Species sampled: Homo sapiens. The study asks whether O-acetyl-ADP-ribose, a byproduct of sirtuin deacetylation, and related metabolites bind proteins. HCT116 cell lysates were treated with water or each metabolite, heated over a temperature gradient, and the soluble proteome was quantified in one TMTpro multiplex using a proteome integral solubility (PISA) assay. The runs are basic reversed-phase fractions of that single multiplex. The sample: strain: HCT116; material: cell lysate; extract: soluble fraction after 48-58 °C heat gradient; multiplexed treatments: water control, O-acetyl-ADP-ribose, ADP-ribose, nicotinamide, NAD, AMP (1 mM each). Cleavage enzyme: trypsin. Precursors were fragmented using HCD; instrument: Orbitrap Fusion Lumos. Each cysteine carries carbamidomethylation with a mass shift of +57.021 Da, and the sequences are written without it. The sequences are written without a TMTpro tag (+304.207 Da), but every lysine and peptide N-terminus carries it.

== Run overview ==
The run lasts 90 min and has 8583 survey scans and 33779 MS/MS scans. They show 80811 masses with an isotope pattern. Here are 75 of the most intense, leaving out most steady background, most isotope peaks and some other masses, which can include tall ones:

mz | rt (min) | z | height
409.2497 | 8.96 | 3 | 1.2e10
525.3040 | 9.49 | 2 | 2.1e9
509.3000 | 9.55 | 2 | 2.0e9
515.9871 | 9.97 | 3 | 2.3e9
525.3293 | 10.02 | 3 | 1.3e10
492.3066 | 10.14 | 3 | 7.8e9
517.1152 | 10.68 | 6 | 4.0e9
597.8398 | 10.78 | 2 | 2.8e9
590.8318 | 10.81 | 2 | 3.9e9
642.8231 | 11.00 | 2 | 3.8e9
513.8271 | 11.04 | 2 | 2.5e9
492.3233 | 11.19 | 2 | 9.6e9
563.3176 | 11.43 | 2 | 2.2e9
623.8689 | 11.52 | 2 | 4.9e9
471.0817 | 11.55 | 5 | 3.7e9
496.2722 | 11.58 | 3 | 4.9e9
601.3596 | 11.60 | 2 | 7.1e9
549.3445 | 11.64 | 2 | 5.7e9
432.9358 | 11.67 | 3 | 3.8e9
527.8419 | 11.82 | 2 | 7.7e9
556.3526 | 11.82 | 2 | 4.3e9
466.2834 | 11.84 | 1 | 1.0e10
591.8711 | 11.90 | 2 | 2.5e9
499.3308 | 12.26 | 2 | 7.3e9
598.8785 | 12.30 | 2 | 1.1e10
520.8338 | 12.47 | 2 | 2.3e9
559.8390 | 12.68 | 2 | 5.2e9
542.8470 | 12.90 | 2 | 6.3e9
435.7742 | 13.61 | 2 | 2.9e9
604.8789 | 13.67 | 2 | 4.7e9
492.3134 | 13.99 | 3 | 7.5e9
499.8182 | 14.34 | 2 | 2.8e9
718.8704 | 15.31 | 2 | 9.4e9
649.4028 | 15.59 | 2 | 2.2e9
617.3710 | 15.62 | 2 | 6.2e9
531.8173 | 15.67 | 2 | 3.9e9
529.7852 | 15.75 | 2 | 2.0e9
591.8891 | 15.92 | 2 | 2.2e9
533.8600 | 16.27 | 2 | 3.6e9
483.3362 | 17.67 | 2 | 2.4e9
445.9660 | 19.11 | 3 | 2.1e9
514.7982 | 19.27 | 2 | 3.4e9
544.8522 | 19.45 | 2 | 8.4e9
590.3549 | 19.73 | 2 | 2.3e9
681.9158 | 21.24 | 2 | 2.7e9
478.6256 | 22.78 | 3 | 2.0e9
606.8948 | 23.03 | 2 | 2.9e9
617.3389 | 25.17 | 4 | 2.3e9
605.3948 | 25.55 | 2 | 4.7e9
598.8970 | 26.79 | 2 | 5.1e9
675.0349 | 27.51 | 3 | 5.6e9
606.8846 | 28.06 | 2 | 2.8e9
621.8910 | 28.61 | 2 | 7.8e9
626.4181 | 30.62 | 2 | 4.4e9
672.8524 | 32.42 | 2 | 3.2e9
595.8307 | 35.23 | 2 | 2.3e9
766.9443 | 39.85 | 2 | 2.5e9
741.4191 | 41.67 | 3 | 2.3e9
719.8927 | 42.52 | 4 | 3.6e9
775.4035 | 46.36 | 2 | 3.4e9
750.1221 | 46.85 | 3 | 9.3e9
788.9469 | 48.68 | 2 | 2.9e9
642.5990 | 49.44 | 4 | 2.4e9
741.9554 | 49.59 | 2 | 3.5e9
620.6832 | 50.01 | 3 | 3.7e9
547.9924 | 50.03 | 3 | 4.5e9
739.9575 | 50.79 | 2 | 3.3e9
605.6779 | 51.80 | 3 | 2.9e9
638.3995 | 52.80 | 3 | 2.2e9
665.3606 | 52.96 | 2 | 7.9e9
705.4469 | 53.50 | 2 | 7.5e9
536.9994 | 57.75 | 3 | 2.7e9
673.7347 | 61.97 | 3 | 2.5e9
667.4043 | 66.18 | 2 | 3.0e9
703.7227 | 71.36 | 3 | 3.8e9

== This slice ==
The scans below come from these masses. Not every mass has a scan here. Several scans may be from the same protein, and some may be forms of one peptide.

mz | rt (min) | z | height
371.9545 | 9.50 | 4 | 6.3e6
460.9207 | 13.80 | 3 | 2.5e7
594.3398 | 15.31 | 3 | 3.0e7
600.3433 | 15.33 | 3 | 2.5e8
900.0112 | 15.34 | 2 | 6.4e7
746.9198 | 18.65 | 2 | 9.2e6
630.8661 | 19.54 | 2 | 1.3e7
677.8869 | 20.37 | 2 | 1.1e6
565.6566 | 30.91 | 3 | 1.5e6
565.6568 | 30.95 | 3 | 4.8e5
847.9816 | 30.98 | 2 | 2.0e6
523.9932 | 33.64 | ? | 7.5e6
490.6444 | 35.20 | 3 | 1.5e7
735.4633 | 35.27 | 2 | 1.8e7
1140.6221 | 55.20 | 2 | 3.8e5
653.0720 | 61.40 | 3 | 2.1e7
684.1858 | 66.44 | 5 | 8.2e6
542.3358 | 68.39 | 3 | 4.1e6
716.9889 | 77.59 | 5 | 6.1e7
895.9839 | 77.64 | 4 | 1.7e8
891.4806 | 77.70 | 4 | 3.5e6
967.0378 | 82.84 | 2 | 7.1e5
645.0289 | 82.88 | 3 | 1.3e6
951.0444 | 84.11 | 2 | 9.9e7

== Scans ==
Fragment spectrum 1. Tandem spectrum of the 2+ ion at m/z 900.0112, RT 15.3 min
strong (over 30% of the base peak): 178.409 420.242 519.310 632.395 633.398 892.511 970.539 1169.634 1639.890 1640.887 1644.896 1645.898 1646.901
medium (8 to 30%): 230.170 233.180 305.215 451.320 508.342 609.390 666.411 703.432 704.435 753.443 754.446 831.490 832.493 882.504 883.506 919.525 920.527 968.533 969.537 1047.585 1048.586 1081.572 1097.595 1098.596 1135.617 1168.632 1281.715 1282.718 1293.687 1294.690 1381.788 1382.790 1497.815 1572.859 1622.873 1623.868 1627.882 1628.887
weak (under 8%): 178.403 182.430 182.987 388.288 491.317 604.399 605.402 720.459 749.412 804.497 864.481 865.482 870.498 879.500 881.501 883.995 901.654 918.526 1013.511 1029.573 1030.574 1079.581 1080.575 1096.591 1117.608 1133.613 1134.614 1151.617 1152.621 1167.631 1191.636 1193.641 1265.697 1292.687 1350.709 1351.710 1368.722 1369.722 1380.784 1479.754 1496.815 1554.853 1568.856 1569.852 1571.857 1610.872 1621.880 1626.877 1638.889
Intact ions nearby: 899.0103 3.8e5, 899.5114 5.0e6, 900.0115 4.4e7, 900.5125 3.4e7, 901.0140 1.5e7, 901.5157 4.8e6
Interpreted peaks: 451.320 y1; 508.342 y2; 609.390 y3; 666.411 y4; 753.443 y5; 881.501 y6; 968.533 y7; 1096.591 y8; 1167.631 y9; 420.242 b1; 519.310 b2; 632.395 b3; 703.432 b4; 831.490 b5; 918.526 b6; 1133.613 b8; 864.481 y6-NH3; 491.317 a2; 604.399 a3; 305.215 tag ion
Best candidate: DVIAQSQSGTGK, 0.99
Source protein: Eukaryotic initiation factor 4A-III (EIF4A3, P38919)

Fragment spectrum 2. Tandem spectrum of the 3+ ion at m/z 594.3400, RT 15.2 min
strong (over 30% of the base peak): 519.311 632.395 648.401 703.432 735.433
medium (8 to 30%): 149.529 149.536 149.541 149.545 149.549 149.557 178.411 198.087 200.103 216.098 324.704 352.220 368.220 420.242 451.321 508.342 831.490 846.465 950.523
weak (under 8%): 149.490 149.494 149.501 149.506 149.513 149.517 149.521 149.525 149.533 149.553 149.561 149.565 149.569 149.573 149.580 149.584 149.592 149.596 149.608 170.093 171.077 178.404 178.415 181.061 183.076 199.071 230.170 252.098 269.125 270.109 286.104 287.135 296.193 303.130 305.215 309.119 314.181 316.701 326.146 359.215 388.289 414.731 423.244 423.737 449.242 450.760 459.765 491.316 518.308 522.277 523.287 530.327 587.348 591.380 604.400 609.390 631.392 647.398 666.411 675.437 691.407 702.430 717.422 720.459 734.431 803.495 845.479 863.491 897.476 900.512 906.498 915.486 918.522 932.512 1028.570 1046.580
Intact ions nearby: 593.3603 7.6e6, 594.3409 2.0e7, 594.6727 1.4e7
Interpreted peaks: -
Best candidate: unidentified

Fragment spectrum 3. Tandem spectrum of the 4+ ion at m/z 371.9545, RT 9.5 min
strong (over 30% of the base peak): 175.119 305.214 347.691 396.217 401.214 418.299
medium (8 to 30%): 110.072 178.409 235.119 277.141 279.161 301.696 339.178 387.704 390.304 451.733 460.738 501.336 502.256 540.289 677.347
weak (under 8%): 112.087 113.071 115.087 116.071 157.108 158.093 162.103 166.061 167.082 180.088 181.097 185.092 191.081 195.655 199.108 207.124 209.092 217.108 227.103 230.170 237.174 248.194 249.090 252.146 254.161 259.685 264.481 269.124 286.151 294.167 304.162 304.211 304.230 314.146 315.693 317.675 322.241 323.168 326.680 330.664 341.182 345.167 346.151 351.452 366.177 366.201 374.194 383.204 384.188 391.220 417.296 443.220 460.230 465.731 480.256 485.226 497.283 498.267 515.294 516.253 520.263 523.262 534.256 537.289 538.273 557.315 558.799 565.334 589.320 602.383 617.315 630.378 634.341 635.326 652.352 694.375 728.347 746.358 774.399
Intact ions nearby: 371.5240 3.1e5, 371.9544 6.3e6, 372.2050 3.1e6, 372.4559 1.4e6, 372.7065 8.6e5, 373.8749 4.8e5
Interpreted peaks: 175.119 y1; 304.162 y2; 401.214 y3; 557.315 y4; 279.161 y4^2+; 347.691 y5^2+; 396.217 y6^2+; 264.481 y6^3+; 460.738 y7^2+; 534.256 y8^2+; 418.299 b1; 565.334 b2; 694.375 b3; 157.108 y1-H2O; 158.093 y1-NH3; 286.151 y2-H2O; 383.204 y3-H2O; 384.188 y3-NH3; 540.289 y4-NH3; 677.347 y5-NH3; 339.178 y5-NH3^2+; 774.399 y6-NH3; 387.704 y6-NH3^2+; 451.733 y7-H2O^2+; 502.256 y8-CH4SO^2+; 501.336 b2-CH4SO; 630.378 b3-CH4SO; 390.304 a1; 199.108 int(EP-CO); 207.124 int(PH-CO); 209.092 int(EP-H2O); 227.103 int(EP); 235.119 int(PH); 254.161 int(RP); 294.167 int(HR); 391.220 int(PHR); 520.263 int(EPHR); 617.315 int(PHRPE); 110.072 imm(H); 112.087 imm(R-NH3); 305.214 tag ion
Best candidate: LM[+15.9949]EPHRPER, 0.99
Source protein: Protein phosphatase 1F (PPM1F, P49593)

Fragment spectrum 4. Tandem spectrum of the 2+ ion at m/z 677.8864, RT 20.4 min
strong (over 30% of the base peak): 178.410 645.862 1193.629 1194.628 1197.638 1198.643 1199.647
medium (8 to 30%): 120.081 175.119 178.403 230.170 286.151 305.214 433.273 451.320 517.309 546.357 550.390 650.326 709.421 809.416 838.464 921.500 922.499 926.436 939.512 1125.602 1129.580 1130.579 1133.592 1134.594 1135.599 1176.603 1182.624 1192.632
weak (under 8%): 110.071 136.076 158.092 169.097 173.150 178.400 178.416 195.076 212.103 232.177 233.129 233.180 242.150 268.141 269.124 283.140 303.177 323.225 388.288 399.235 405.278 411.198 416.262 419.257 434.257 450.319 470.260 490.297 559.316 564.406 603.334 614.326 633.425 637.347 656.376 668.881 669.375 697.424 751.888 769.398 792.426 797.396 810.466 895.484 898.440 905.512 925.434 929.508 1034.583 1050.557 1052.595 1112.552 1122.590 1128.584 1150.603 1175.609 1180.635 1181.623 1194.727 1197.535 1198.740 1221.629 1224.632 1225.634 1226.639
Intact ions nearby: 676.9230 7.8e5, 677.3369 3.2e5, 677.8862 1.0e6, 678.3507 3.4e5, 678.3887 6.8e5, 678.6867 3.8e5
Interpreted peaks: 175.119 y1; 303.177 y2; 416.262 y3; 517.309 y4; 809.416 y6; 922.499 y7; 433.273 b1; 546.357 b2; 709.421 b3; 838.464 b4; 939.512 b5; 1052.595 b6; 158.092 y1-NH3; 286.151 y2-NH3; 399.235 y3-NH3; 921.500 b5-H2O; 1034.583 b6-H2O; 405.278 a1; 810.466 a4; 668.881 precursor-H2O^2+; 669.375 precursor-NH3^2+; 136.076 imm(Y); 305.214 tag ion
Best candidate: QLYETIQR, 0.99
Source protein: Dynactin subunit 2 (DCTN2, Q13561)

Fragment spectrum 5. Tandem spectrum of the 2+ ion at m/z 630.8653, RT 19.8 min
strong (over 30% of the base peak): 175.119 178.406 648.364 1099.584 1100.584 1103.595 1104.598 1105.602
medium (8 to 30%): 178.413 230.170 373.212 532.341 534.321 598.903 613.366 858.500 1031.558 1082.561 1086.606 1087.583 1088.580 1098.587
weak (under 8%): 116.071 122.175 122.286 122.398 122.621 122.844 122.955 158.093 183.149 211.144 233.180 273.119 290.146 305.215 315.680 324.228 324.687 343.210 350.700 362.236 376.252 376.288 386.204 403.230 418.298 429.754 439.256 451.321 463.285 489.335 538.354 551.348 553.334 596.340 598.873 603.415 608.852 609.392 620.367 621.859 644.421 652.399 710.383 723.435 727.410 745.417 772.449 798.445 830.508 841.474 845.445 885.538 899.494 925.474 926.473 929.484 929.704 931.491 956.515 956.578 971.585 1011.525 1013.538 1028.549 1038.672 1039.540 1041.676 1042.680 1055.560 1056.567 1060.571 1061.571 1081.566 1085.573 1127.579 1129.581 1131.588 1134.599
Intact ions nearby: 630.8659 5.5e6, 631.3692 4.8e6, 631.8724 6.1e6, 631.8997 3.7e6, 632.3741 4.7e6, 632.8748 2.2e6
Interpreted peaks: 175.119 y1; 290.146 y2; 403.230 y3; 613.366 y5; 727.410 y6; 798.445 y7; 899.494 y8; 362.236 b1; 463.285 b2; 534.321 b3; 648.364 b4; 745.417 b5; 858.500 b6; 971.585 b7; 1086.606 b8; 158.093 y1-NH3; 273.119 y2-NH3; 386.204 y3-NH3; 596.340 y5-NH3; 710.383 y6-NH3; 841.474 b6-NH3; 620.367 a4; 830.508 a6; 621.859 precursor-H2O^2+; 324.228 int(PLL); 439.256 int(PLLD); 305.215 tag ion
Best candidate: GTANPLLDR, 0.99
Source protein: ELL-associated factor 1 (EAF1, Q96JC9)

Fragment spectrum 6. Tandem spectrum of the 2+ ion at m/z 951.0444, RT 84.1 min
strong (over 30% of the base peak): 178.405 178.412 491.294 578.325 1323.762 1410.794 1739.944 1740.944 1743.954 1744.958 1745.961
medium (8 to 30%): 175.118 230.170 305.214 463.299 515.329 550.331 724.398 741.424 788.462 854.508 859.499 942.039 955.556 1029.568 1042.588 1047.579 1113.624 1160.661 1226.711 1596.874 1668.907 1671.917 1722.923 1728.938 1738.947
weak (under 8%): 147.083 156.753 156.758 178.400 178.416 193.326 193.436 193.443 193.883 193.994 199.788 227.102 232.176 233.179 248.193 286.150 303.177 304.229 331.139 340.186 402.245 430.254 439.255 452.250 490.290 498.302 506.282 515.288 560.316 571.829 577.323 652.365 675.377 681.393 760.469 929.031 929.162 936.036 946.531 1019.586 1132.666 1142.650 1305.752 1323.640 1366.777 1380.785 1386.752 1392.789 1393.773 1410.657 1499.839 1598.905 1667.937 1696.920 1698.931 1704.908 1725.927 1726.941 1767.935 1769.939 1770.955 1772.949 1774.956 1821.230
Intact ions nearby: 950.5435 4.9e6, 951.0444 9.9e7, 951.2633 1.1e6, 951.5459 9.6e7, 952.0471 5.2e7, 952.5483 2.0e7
Interpreted peaks: 175.118 y1; 303.177 y2; 402.245 y3; 515.329 y4; 741.424 y6; 854.508 y7; 955.556 y8; 1042.588 y9; 1113.624 y10; 1226.711 y11; 1323.762 y12; 1410.794 y13; 491.294 b1; 578.325 b2; 675.377 b3; 788.462 b4; 859.499 b5; 946.531 b6; 1047.579 b7; 1160.661 b8; 1386.752 b10; 1499.839 b11; 1598.905 b12; 286.150 y2-NH3; 498.302 y4-NH3; 724.398 y6-NH3; 1305.752 y12-H2O; 1392.789 y13-H2O; 1393.773 y13-NH3; 560.316 b2-H2O; 1029.568 b7-H2O; 1142.650 b8-H2O; 463.299 a1; 550.331 a2; 760.469 a4; 1019.586 a7; 1132.666 a8; 942.039 precursor-H2O^2+; 227.102 int(PE); 340.186 int(LPE); 439.255 int(PELV); 305.214 tag ion
Best candidate: WSPIASTLPELVQR, 0.99
Source protein: Dynactin subunit 2 (DCTN2, Q13561)

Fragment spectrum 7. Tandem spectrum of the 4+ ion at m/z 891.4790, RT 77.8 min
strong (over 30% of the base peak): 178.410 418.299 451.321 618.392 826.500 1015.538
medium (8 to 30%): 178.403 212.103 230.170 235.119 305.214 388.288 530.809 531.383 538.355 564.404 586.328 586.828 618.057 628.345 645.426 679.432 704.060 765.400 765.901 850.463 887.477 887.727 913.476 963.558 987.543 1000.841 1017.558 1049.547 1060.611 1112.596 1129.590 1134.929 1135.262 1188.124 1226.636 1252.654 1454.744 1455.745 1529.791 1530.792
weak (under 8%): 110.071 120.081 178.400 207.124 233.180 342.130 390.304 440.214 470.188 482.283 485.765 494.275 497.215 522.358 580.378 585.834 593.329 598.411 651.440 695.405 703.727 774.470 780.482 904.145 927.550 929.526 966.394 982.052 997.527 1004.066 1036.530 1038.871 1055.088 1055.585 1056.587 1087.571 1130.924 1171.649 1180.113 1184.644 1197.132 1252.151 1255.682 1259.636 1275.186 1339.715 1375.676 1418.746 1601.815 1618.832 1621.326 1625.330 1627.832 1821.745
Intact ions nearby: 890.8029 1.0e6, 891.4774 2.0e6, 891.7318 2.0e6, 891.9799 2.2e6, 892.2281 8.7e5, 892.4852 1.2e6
Interpreted peaks: 451.321 y1; 564.404 y2; 679.432 y3; 826.500 y4; 963.558 y5; 482.283 y5^2+; 1060.611 y6; 530.809 y6^2+; 1529.791 y10; 765.400 y10^2+; 1055.088 y12^2+; 703.727 y12^3+; 418.299 b1; 531.383 b2; 645.426 b3; 774.470 b4; 1015.538 b7; 1112.596 b8; 1226.636 b9; 1339.715 b10; 1454.744 b11; 1601.815 b12; 1017.558 b13^2+; 1188.124 b16^2+; 1252.151 b17^2+; 1171.649 y7-NH3; 585.834 y7-H2O^2+; 586.328 y7-NH3^2+; 997.527 b7-H2O; 390.304 a1; 987.543 a7; 207.124 int(PH-CO); 212.103 int(PN); 235.119 int(PH); 342.130 int(PED); 440.214 int(PNLD); 470.188 int(PEDQ); 497.215 int(PHFD); 580.378 int(FK); 695.405 int(DFK); 110.071 imm(H); 120.081 imm(F); 305.214 tag ion; 586.828 y7-NH3^2+ isotope; 765.901 y10^2+ isotope; 1055.585 y12^2+ isotope; 1252.654 b17^2+ isotope; 1455.745 b11 isotope; 1530.792 y10 isotope
Best candidate: ILNED[-18.0106]GSPNLDFKPEDQPHFDIK, 0.55; or ILNEDGS[-18.0106]PNLDFKPEDQPHFDIK, 0.30
These differ only in where the modification sits.
Source protein: Neudesin (NENF, Q9UMX5)

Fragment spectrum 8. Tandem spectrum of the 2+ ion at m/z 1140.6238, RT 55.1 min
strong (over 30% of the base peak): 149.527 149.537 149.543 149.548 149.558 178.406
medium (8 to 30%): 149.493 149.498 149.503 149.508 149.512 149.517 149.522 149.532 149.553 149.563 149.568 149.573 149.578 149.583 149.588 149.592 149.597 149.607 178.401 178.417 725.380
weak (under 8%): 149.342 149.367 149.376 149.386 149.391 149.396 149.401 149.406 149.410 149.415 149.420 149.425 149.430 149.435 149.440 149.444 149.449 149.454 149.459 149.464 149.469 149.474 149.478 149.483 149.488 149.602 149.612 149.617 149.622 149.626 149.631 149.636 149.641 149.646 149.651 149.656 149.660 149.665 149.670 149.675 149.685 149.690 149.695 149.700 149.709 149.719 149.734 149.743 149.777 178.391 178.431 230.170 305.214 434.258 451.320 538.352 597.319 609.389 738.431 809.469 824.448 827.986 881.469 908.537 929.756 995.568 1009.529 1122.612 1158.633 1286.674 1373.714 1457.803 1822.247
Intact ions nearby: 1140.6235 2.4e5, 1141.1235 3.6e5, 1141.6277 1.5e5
Interpreted peaks: 451.320 y1; 538.352 y2; 609.389 y3; 738.431 y4; 809.469 y5; 908.537 y6; 995.568 y7; 1158.633 y8; 434.258 b1; 597.319 b2; 725.380 b3; 824.448 b4; 881.469 b5; 1009.529 b6; 1122.612 b7; 305.214 tag ion
Best candidate: EYQVGQLYSVAEASK, 0.90
Source protein: Phosphatidylinositol transfer protein alpha isoform (PITPNA, Q00169) (or a close relative)

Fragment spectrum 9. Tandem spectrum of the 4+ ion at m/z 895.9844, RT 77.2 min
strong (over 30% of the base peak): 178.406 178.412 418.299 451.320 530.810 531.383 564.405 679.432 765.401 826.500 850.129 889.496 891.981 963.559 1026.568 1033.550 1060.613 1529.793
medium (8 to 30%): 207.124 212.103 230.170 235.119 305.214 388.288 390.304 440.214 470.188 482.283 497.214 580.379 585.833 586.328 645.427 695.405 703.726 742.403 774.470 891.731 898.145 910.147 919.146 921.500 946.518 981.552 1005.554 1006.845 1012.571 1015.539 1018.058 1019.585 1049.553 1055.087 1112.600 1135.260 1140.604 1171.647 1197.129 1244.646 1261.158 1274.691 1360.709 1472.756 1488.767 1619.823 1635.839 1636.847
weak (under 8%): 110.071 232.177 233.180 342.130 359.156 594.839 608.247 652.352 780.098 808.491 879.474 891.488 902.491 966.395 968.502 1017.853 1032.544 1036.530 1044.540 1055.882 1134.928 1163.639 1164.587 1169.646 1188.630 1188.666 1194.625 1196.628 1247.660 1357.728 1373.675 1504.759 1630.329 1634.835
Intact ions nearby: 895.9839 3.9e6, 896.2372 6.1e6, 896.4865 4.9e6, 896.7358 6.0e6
Interpreted peaks: 451.320 y1; 564.405 y2; 679.432 y3; 826.500 y4; 963.559 y5; 482.283 y5^2+; 1060.613 y6; 530.810 y6^2+; 1188.666 y7; 594.839 y7^2+; 652.352 y8^2+; 1529.793 y10; 765.401 y10^2+; 981.552 y11^2+; 1055.087 y12^2+; 703.726 y12^3+; 1112.600 y13^2+; 1274.691 y16^2+; 850.129 y16^3+; 898.145 y18^3+; 418.299 b1; 531.383 b2; 645.427 b3; 774.470 b4; 889.496 b5; 946.518 b6; 1033.550 b7; 1244.646 b9; 1357.728 b10; 1472.756 b11; 1619.823 b12; 1026.568 b13^2+; 1197.129 b16^2+; 1261.158 b17^2+; 919.146 b19^3+; 808.491 y4-H2O; 1171.647 y7-NH3; 585.833 y7-H2O^2+; 586.328 y7-NH3^2+; 1015.539 b7-H2O; 1018.058 b13-NH3^2+; 390.304 a1; 1005.554 a7; 891.488 precursor-H2O^4+; 891.731 precursor-NH3^4+; 207.124 int(PH-CO); 212.103 int(PN); 235.119 int(PH); 342.130 int(PED); 440.214 int(PNLD); 470.188 int(PEDQ); 497.214 int(PHFD); 580.379 int(FK); 695.405 int(DFK); 1019.585 int(PNLDFK); 110.071 imm(H); 305.214 tag ion; 891.981 precursor-NH3^4+ isotope
Best candidate: ILNEDGSPNLDFKPEDQPHFDIK, 0.99
Source protein: Neudesin (NENF, Q9UMX5)

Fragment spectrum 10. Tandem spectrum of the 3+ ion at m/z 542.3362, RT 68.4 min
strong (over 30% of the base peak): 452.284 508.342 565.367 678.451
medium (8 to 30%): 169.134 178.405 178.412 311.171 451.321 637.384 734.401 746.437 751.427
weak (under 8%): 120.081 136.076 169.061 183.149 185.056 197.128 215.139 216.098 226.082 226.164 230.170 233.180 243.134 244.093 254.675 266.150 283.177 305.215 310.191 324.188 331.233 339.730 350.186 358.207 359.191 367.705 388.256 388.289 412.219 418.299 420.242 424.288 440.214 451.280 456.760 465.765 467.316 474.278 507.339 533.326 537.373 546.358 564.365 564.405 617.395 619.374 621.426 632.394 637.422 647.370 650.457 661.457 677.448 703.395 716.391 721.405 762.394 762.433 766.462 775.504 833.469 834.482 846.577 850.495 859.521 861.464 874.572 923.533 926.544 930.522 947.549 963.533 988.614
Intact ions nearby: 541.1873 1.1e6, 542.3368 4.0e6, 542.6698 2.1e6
Interpreted peaks: 451.321 y1; 226.164 y1^2+; 508.342 y2; 254.675 y2^2+; 637.384 y3; 751.427 y4; 850.495 y5; 947.549 y6; 474.278 y6^2+; 452.284 b1; 565.367 b2; 678.451 b3; 775.504 b4; 874.572 b5; 988.614 b6; 619.374 y3-H2O; 310.191 y3-H2O^2+; 734.401 y4-NH3; 367.705 y4-NH3^2+; 833.469 y5-NH3; 930.522 y6-NH3; 465.765 y6-NH3^2+; 424.288 a1; 537.373 a2; 650.457 a3; 846.577 a5; 169.134 int(PV-CO); 197.128 int(PV); 216.098 int(NE-CO); 226.082 int(NE-H2O); 244.093 int(NE); 311.171 int(PVN); 440.214 int(PVNE); 120.081 imm(F); 305.215 tag ion
Best candidate: FILPVNEGK, 0.99
Source protein: Ribosome maturation protein SBDS (SBDS, Q9Y3A5)

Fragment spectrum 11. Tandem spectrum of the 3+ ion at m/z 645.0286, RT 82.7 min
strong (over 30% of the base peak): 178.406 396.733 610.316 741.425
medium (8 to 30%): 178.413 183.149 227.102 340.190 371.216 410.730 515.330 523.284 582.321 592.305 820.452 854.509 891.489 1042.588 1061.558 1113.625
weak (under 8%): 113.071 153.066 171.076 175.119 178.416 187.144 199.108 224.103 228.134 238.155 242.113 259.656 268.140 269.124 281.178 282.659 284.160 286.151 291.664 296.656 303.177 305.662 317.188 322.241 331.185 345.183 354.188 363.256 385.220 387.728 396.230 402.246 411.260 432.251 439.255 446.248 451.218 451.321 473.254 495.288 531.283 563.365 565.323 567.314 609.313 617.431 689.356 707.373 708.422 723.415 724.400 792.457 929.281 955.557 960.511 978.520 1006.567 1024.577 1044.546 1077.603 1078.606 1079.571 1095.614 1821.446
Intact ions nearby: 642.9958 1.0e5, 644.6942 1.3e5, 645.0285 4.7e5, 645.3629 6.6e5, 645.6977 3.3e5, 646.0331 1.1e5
Compared with scan 6, the neutral mass is about 31.99 Da heavier. The peaks in common include scan 6's y2, y3, y4, y6, y7, y8, y9 and y10. Moved by the same mass: scan 6's b1 to 523.284, b2 to 610.316, b3 to 707.373, b4 to 820.452, b5 to 891.489.
Interpreted peaks: 175.119 y1; 303.177 y2; 402.246 y3; 515.330 y4; 741.425 y6; 371.216 y6^2+; 854.509 y7; 955.557 y8; 1042.588 y9; 1113.625 y10; 523.284 b1; 610.316 b2; 707.373 b3; 820.452 b4; 891.489 b5; 978.520 b6; 1079.571 b7; 286.151 y2-NH3; 385.220 y3-NH3; 723.415 y6-H2O; 724.400 y6-NH3; 1024.577 y9-H2O; 1095.614 y10-H2O; 592.305 b2-H2O; 689.356 b3-H2O; 960.511 b6-H2O; 1061.558 b7-H2O; 495.288 a1; 582.321 a2; 792.457 a4; 199.108 int(PE-CO); 227.102 int(PE); 228.134 int(VQ); 439.255 int(PELV); 567.314 int(PELVQ)
Best candidate: W[+31.9898]SPIASTLPELVQR, 0.90
Source protein: Dynactin subunit 2 (DCTN2, Q13561)

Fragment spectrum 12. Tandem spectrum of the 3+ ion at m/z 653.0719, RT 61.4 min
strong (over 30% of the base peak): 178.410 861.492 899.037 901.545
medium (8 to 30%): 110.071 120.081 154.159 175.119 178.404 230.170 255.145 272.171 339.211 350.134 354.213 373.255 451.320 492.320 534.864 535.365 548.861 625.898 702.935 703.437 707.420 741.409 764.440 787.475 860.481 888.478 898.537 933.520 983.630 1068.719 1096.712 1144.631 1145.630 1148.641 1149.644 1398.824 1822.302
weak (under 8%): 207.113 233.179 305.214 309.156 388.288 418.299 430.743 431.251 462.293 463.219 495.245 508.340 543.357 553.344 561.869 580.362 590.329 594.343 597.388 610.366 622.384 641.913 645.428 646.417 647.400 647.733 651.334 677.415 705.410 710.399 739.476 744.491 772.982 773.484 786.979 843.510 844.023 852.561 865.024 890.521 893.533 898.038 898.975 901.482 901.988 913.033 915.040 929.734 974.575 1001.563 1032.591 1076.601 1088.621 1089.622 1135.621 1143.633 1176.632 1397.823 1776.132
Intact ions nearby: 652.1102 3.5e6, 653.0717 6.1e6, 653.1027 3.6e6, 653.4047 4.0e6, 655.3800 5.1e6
Interpreted peaks: 175.119 y1; 272.171 y2; 553.344 y5; 610.366 y6; 707.420 y7; 354.213 y7^2+; 764.440 y8; 861.492 y9; 431.251 y9^2+; 974.575 y10; 1088.621 y11; 1397.823 y14; 983.630 b6; 492.320 b6^2+; 1096.712 b7; 548.861 b7^2+; 597.388 b8^2+; 625.898 b9^2+; 702.935 b11^2+; 786.979 b13^2+; 255.145 y2-NH3; 543.357 b2-NH3; 739.476 b4-NH3; 852.561 b5-NH3; 1068.719 a7; 647.400 precursor-NH3^3+; 309.156 int(PGPG); 305.214 tag ion; 703.437 b11^2+ isotope; 1089.622 y11 isotope; 1398.824 y14 isotope
Best candidate: VRPVLNLPGPGPALPR, 0.99
Source protein: Uncharacterized protein MISP3 (MISP3, Q96FF7)

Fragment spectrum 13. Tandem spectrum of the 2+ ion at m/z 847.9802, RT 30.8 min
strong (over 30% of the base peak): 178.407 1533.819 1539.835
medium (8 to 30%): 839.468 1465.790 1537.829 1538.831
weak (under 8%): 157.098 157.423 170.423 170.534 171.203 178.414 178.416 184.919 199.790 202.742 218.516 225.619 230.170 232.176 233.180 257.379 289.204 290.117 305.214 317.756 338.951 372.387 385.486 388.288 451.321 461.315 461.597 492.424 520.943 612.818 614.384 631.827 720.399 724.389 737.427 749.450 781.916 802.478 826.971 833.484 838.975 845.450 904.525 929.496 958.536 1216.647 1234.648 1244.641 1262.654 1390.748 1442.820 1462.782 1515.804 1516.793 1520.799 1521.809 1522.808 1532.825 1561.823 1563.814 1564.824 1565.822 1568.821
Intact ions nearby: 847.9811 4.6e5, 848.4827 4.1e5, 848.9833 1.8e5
Interpreted peaks: 451.321 y1; 614.384 y2; 845.450 y4; 958.536 y5; 1234.648 y7; 461.315 b1; 737.427 b3; 1244.641 b7; 1216.647 y7-H2O; 720.399 b3-NH3; 833.484 b4-NH3; 904.525 b5-NH3; 838.975 precursor-H2O^2+; 839.468 precursor-NH3^2+; 305.214 tag ion
Best candidate: RFEIACYK, 0.90
Source protein: Ribosome maturation protein SBDS (SBDS, Q9Y3A5)

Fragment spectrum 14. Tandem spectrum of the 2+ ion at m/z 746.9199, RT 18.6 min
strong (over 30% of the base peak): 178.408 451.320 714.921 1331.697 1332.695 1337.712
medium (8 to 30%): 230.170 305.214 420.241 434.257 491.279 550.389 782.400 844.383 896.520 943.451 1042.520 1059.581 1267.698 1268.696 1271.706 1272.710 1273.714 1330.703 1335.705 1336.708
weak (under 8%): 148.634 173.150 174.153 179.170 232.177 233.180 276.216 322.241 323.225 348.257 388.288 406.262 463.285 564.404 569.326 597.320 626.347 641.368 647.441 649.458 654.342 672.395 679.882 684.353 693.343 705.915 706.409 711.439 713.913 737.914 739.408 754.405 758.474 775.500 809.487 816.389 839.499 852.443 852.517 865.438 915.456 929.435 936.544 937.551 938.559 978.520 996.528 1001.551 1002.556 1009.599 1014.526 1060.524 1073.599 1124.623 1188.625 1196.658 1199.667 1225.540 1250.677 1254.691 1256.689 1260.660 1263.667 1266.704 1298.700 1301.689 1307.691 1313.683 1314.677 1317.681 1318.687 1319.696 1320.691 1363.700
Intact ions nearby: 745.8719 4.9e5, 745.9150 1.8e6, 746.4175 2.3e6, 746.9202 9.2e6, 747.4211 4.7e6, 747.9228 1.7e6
Interpreted peaks: 451.320 y1; 564.404 y2; 711.439 y3; 839.499 y4; 1002.556 y5; 1073.599 y6; 420.241 b1; 491.279 b2; 654.342 b3; 782.400 b4; 929.435 b5; 1042.520 b6; 647.441 y3-CH4SO; 775.500 y4-CH4SO; 938.559 y5-CH4SO; 1009.599 y6-CH4SO; 865.438 b5-CH4SO; 978.520 b6-CH4SO; 463.285 a2; 626.347 a3; 754.405 a4; 1014.526 a6; 714.921 precursor-CH4SO^2+; 737.914 precursor-H2O^2+; 305.214 tag ion
Best candidate: DAYQM[+15.9949]LK, 0.99
Source protein: ADP-ribosylation factor-binding protein GGA2 (GGA2, Q9UJY4)

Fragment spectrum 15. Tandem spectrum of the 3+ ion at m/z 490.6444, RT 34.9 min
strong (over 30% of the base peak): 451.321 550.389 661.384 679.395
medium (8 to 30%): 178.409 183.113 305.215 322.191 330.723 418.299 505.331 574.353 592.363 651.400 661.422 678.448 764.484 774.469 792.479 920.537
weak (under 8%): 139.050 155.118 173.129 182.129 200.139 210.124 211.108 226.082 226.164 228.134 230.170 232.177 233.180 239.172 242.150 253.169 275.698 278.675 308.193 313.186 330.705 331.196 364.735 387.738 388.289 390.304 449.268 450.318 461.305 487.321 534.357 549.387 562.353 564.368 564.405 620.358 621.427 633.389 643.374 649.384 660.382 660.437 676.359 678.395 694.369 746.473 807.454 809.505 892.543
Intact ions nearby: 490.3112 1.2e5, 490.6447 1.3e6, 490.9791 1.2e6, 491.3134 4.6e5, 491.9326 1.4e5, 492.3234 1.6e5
Interpreted peaks: 451.321 y1; 226.164 y1^2+; 550.389 y2; 275.698 y2^2+; 678.448 y3; 418.299 b1; 505.331 b2; 592.363 b3; 679.395 b4; 792.479 b5; 920.537 b6; 660.437 y3-H2O; 661.422 y3-NH3; 487.321 b2-H2O; 574.353 b3-H2O; 661.384 b4-H2O; 774.469 b5-H2O; 390.304 a1; 564.368 a3; 651.400 a4; 764.484 a5; 892.543 a6; 200.139 int(QV-CO); 228.134 int(QV); 242.150 int(IQ); 305.215 tag ion
Best candidate: LSSSIQVK, 0.99
Source protein: ELL-associated factor 1 (EAF1, Q96JC9)

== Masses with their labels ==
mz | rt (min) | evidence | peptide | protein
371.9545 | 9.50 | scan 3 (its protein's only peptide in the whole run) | LM[+15.9949]EPHRPER | PPM1F (rests on one peptide)
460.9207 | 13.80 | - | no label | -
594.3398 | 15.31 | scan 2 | no label | -
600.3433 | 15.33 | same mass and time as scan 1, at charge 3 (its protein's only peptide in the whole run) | DVIAQSQSGTGK | EIF4A3 (rests on one peptide)
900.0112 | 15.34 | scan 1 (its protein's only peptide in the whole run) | DVIAQSQSGTGK | EIF4A3 (rests on one peptide)
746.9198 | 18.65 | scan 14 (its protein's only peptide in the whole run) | DAYQM[+15.9949]LK | GGA2 (rests on one peptide)
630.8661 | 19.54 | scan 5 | GTANPLLDR | EAF1
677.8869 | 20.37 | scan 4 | QLYETIQR | DCTN2
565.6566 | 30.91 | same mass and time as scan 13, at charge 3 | RFEIACYK | SBDS
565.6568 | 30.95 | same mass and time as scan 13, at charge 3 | RFEIACYK | SBDS
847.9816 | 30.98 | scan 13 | RFEIACYK | SBDS
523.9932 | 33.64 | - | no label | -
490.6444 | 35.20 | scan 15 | LSSSIQVK | EAF1
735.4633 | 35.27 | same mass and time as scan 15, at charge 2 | LSSSIQVK | EAF1
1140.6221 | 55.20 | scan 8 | EYQVGQLYSVAEASK | PITPNA (or a close relative)
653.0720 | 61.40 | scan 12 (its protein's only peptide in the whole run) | VRPVLNLPGPGPALPR | MISP3 (rests on one peptide)
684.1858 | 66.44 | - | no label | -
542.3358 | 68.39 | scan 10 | FILPVNEGK | SBDS
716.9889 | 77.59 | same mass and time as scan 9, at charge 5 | ILNEDGSPNLDFKPEDQPHFDIK | NENF
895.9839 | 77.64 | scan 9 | ILNEDGSPNLDFKPEDQPHFDIK | NENF
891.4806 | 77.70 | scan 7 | ILNED[-18.0106]GSPNLDFKPEDQPHFDIK (site uncertain) | NENF
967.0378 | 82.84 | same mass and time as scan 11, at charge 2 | W[+31.9898]SPIASTLPELVQR | DCTN2
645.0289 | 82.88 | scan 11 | W[+31.9898]SPIASTLPELVQR | DCTN2
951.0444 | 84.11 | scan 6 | WSPIASTLPELVQR | DCTN2

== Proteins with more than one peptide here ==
- Scans 4, 6 and 11: 2 peptides of Dynactin subunit 2 (DCTN2, Q13561). These scans cover residues 311-332 of its 401 residues.
- Scans 5 and 15: 2 peptides of ELL-associated factor 1 (EAF1, Q96JC9). These scans cover residues 3-11 and 102-109 of its 268 residues.
- Scans 10 and 13: 2 peptides of Ribosome maturation protein SBDS (SBDS, Q9Y3A5). These scans cover residues 26-33 and 176-184 of its 250 residues.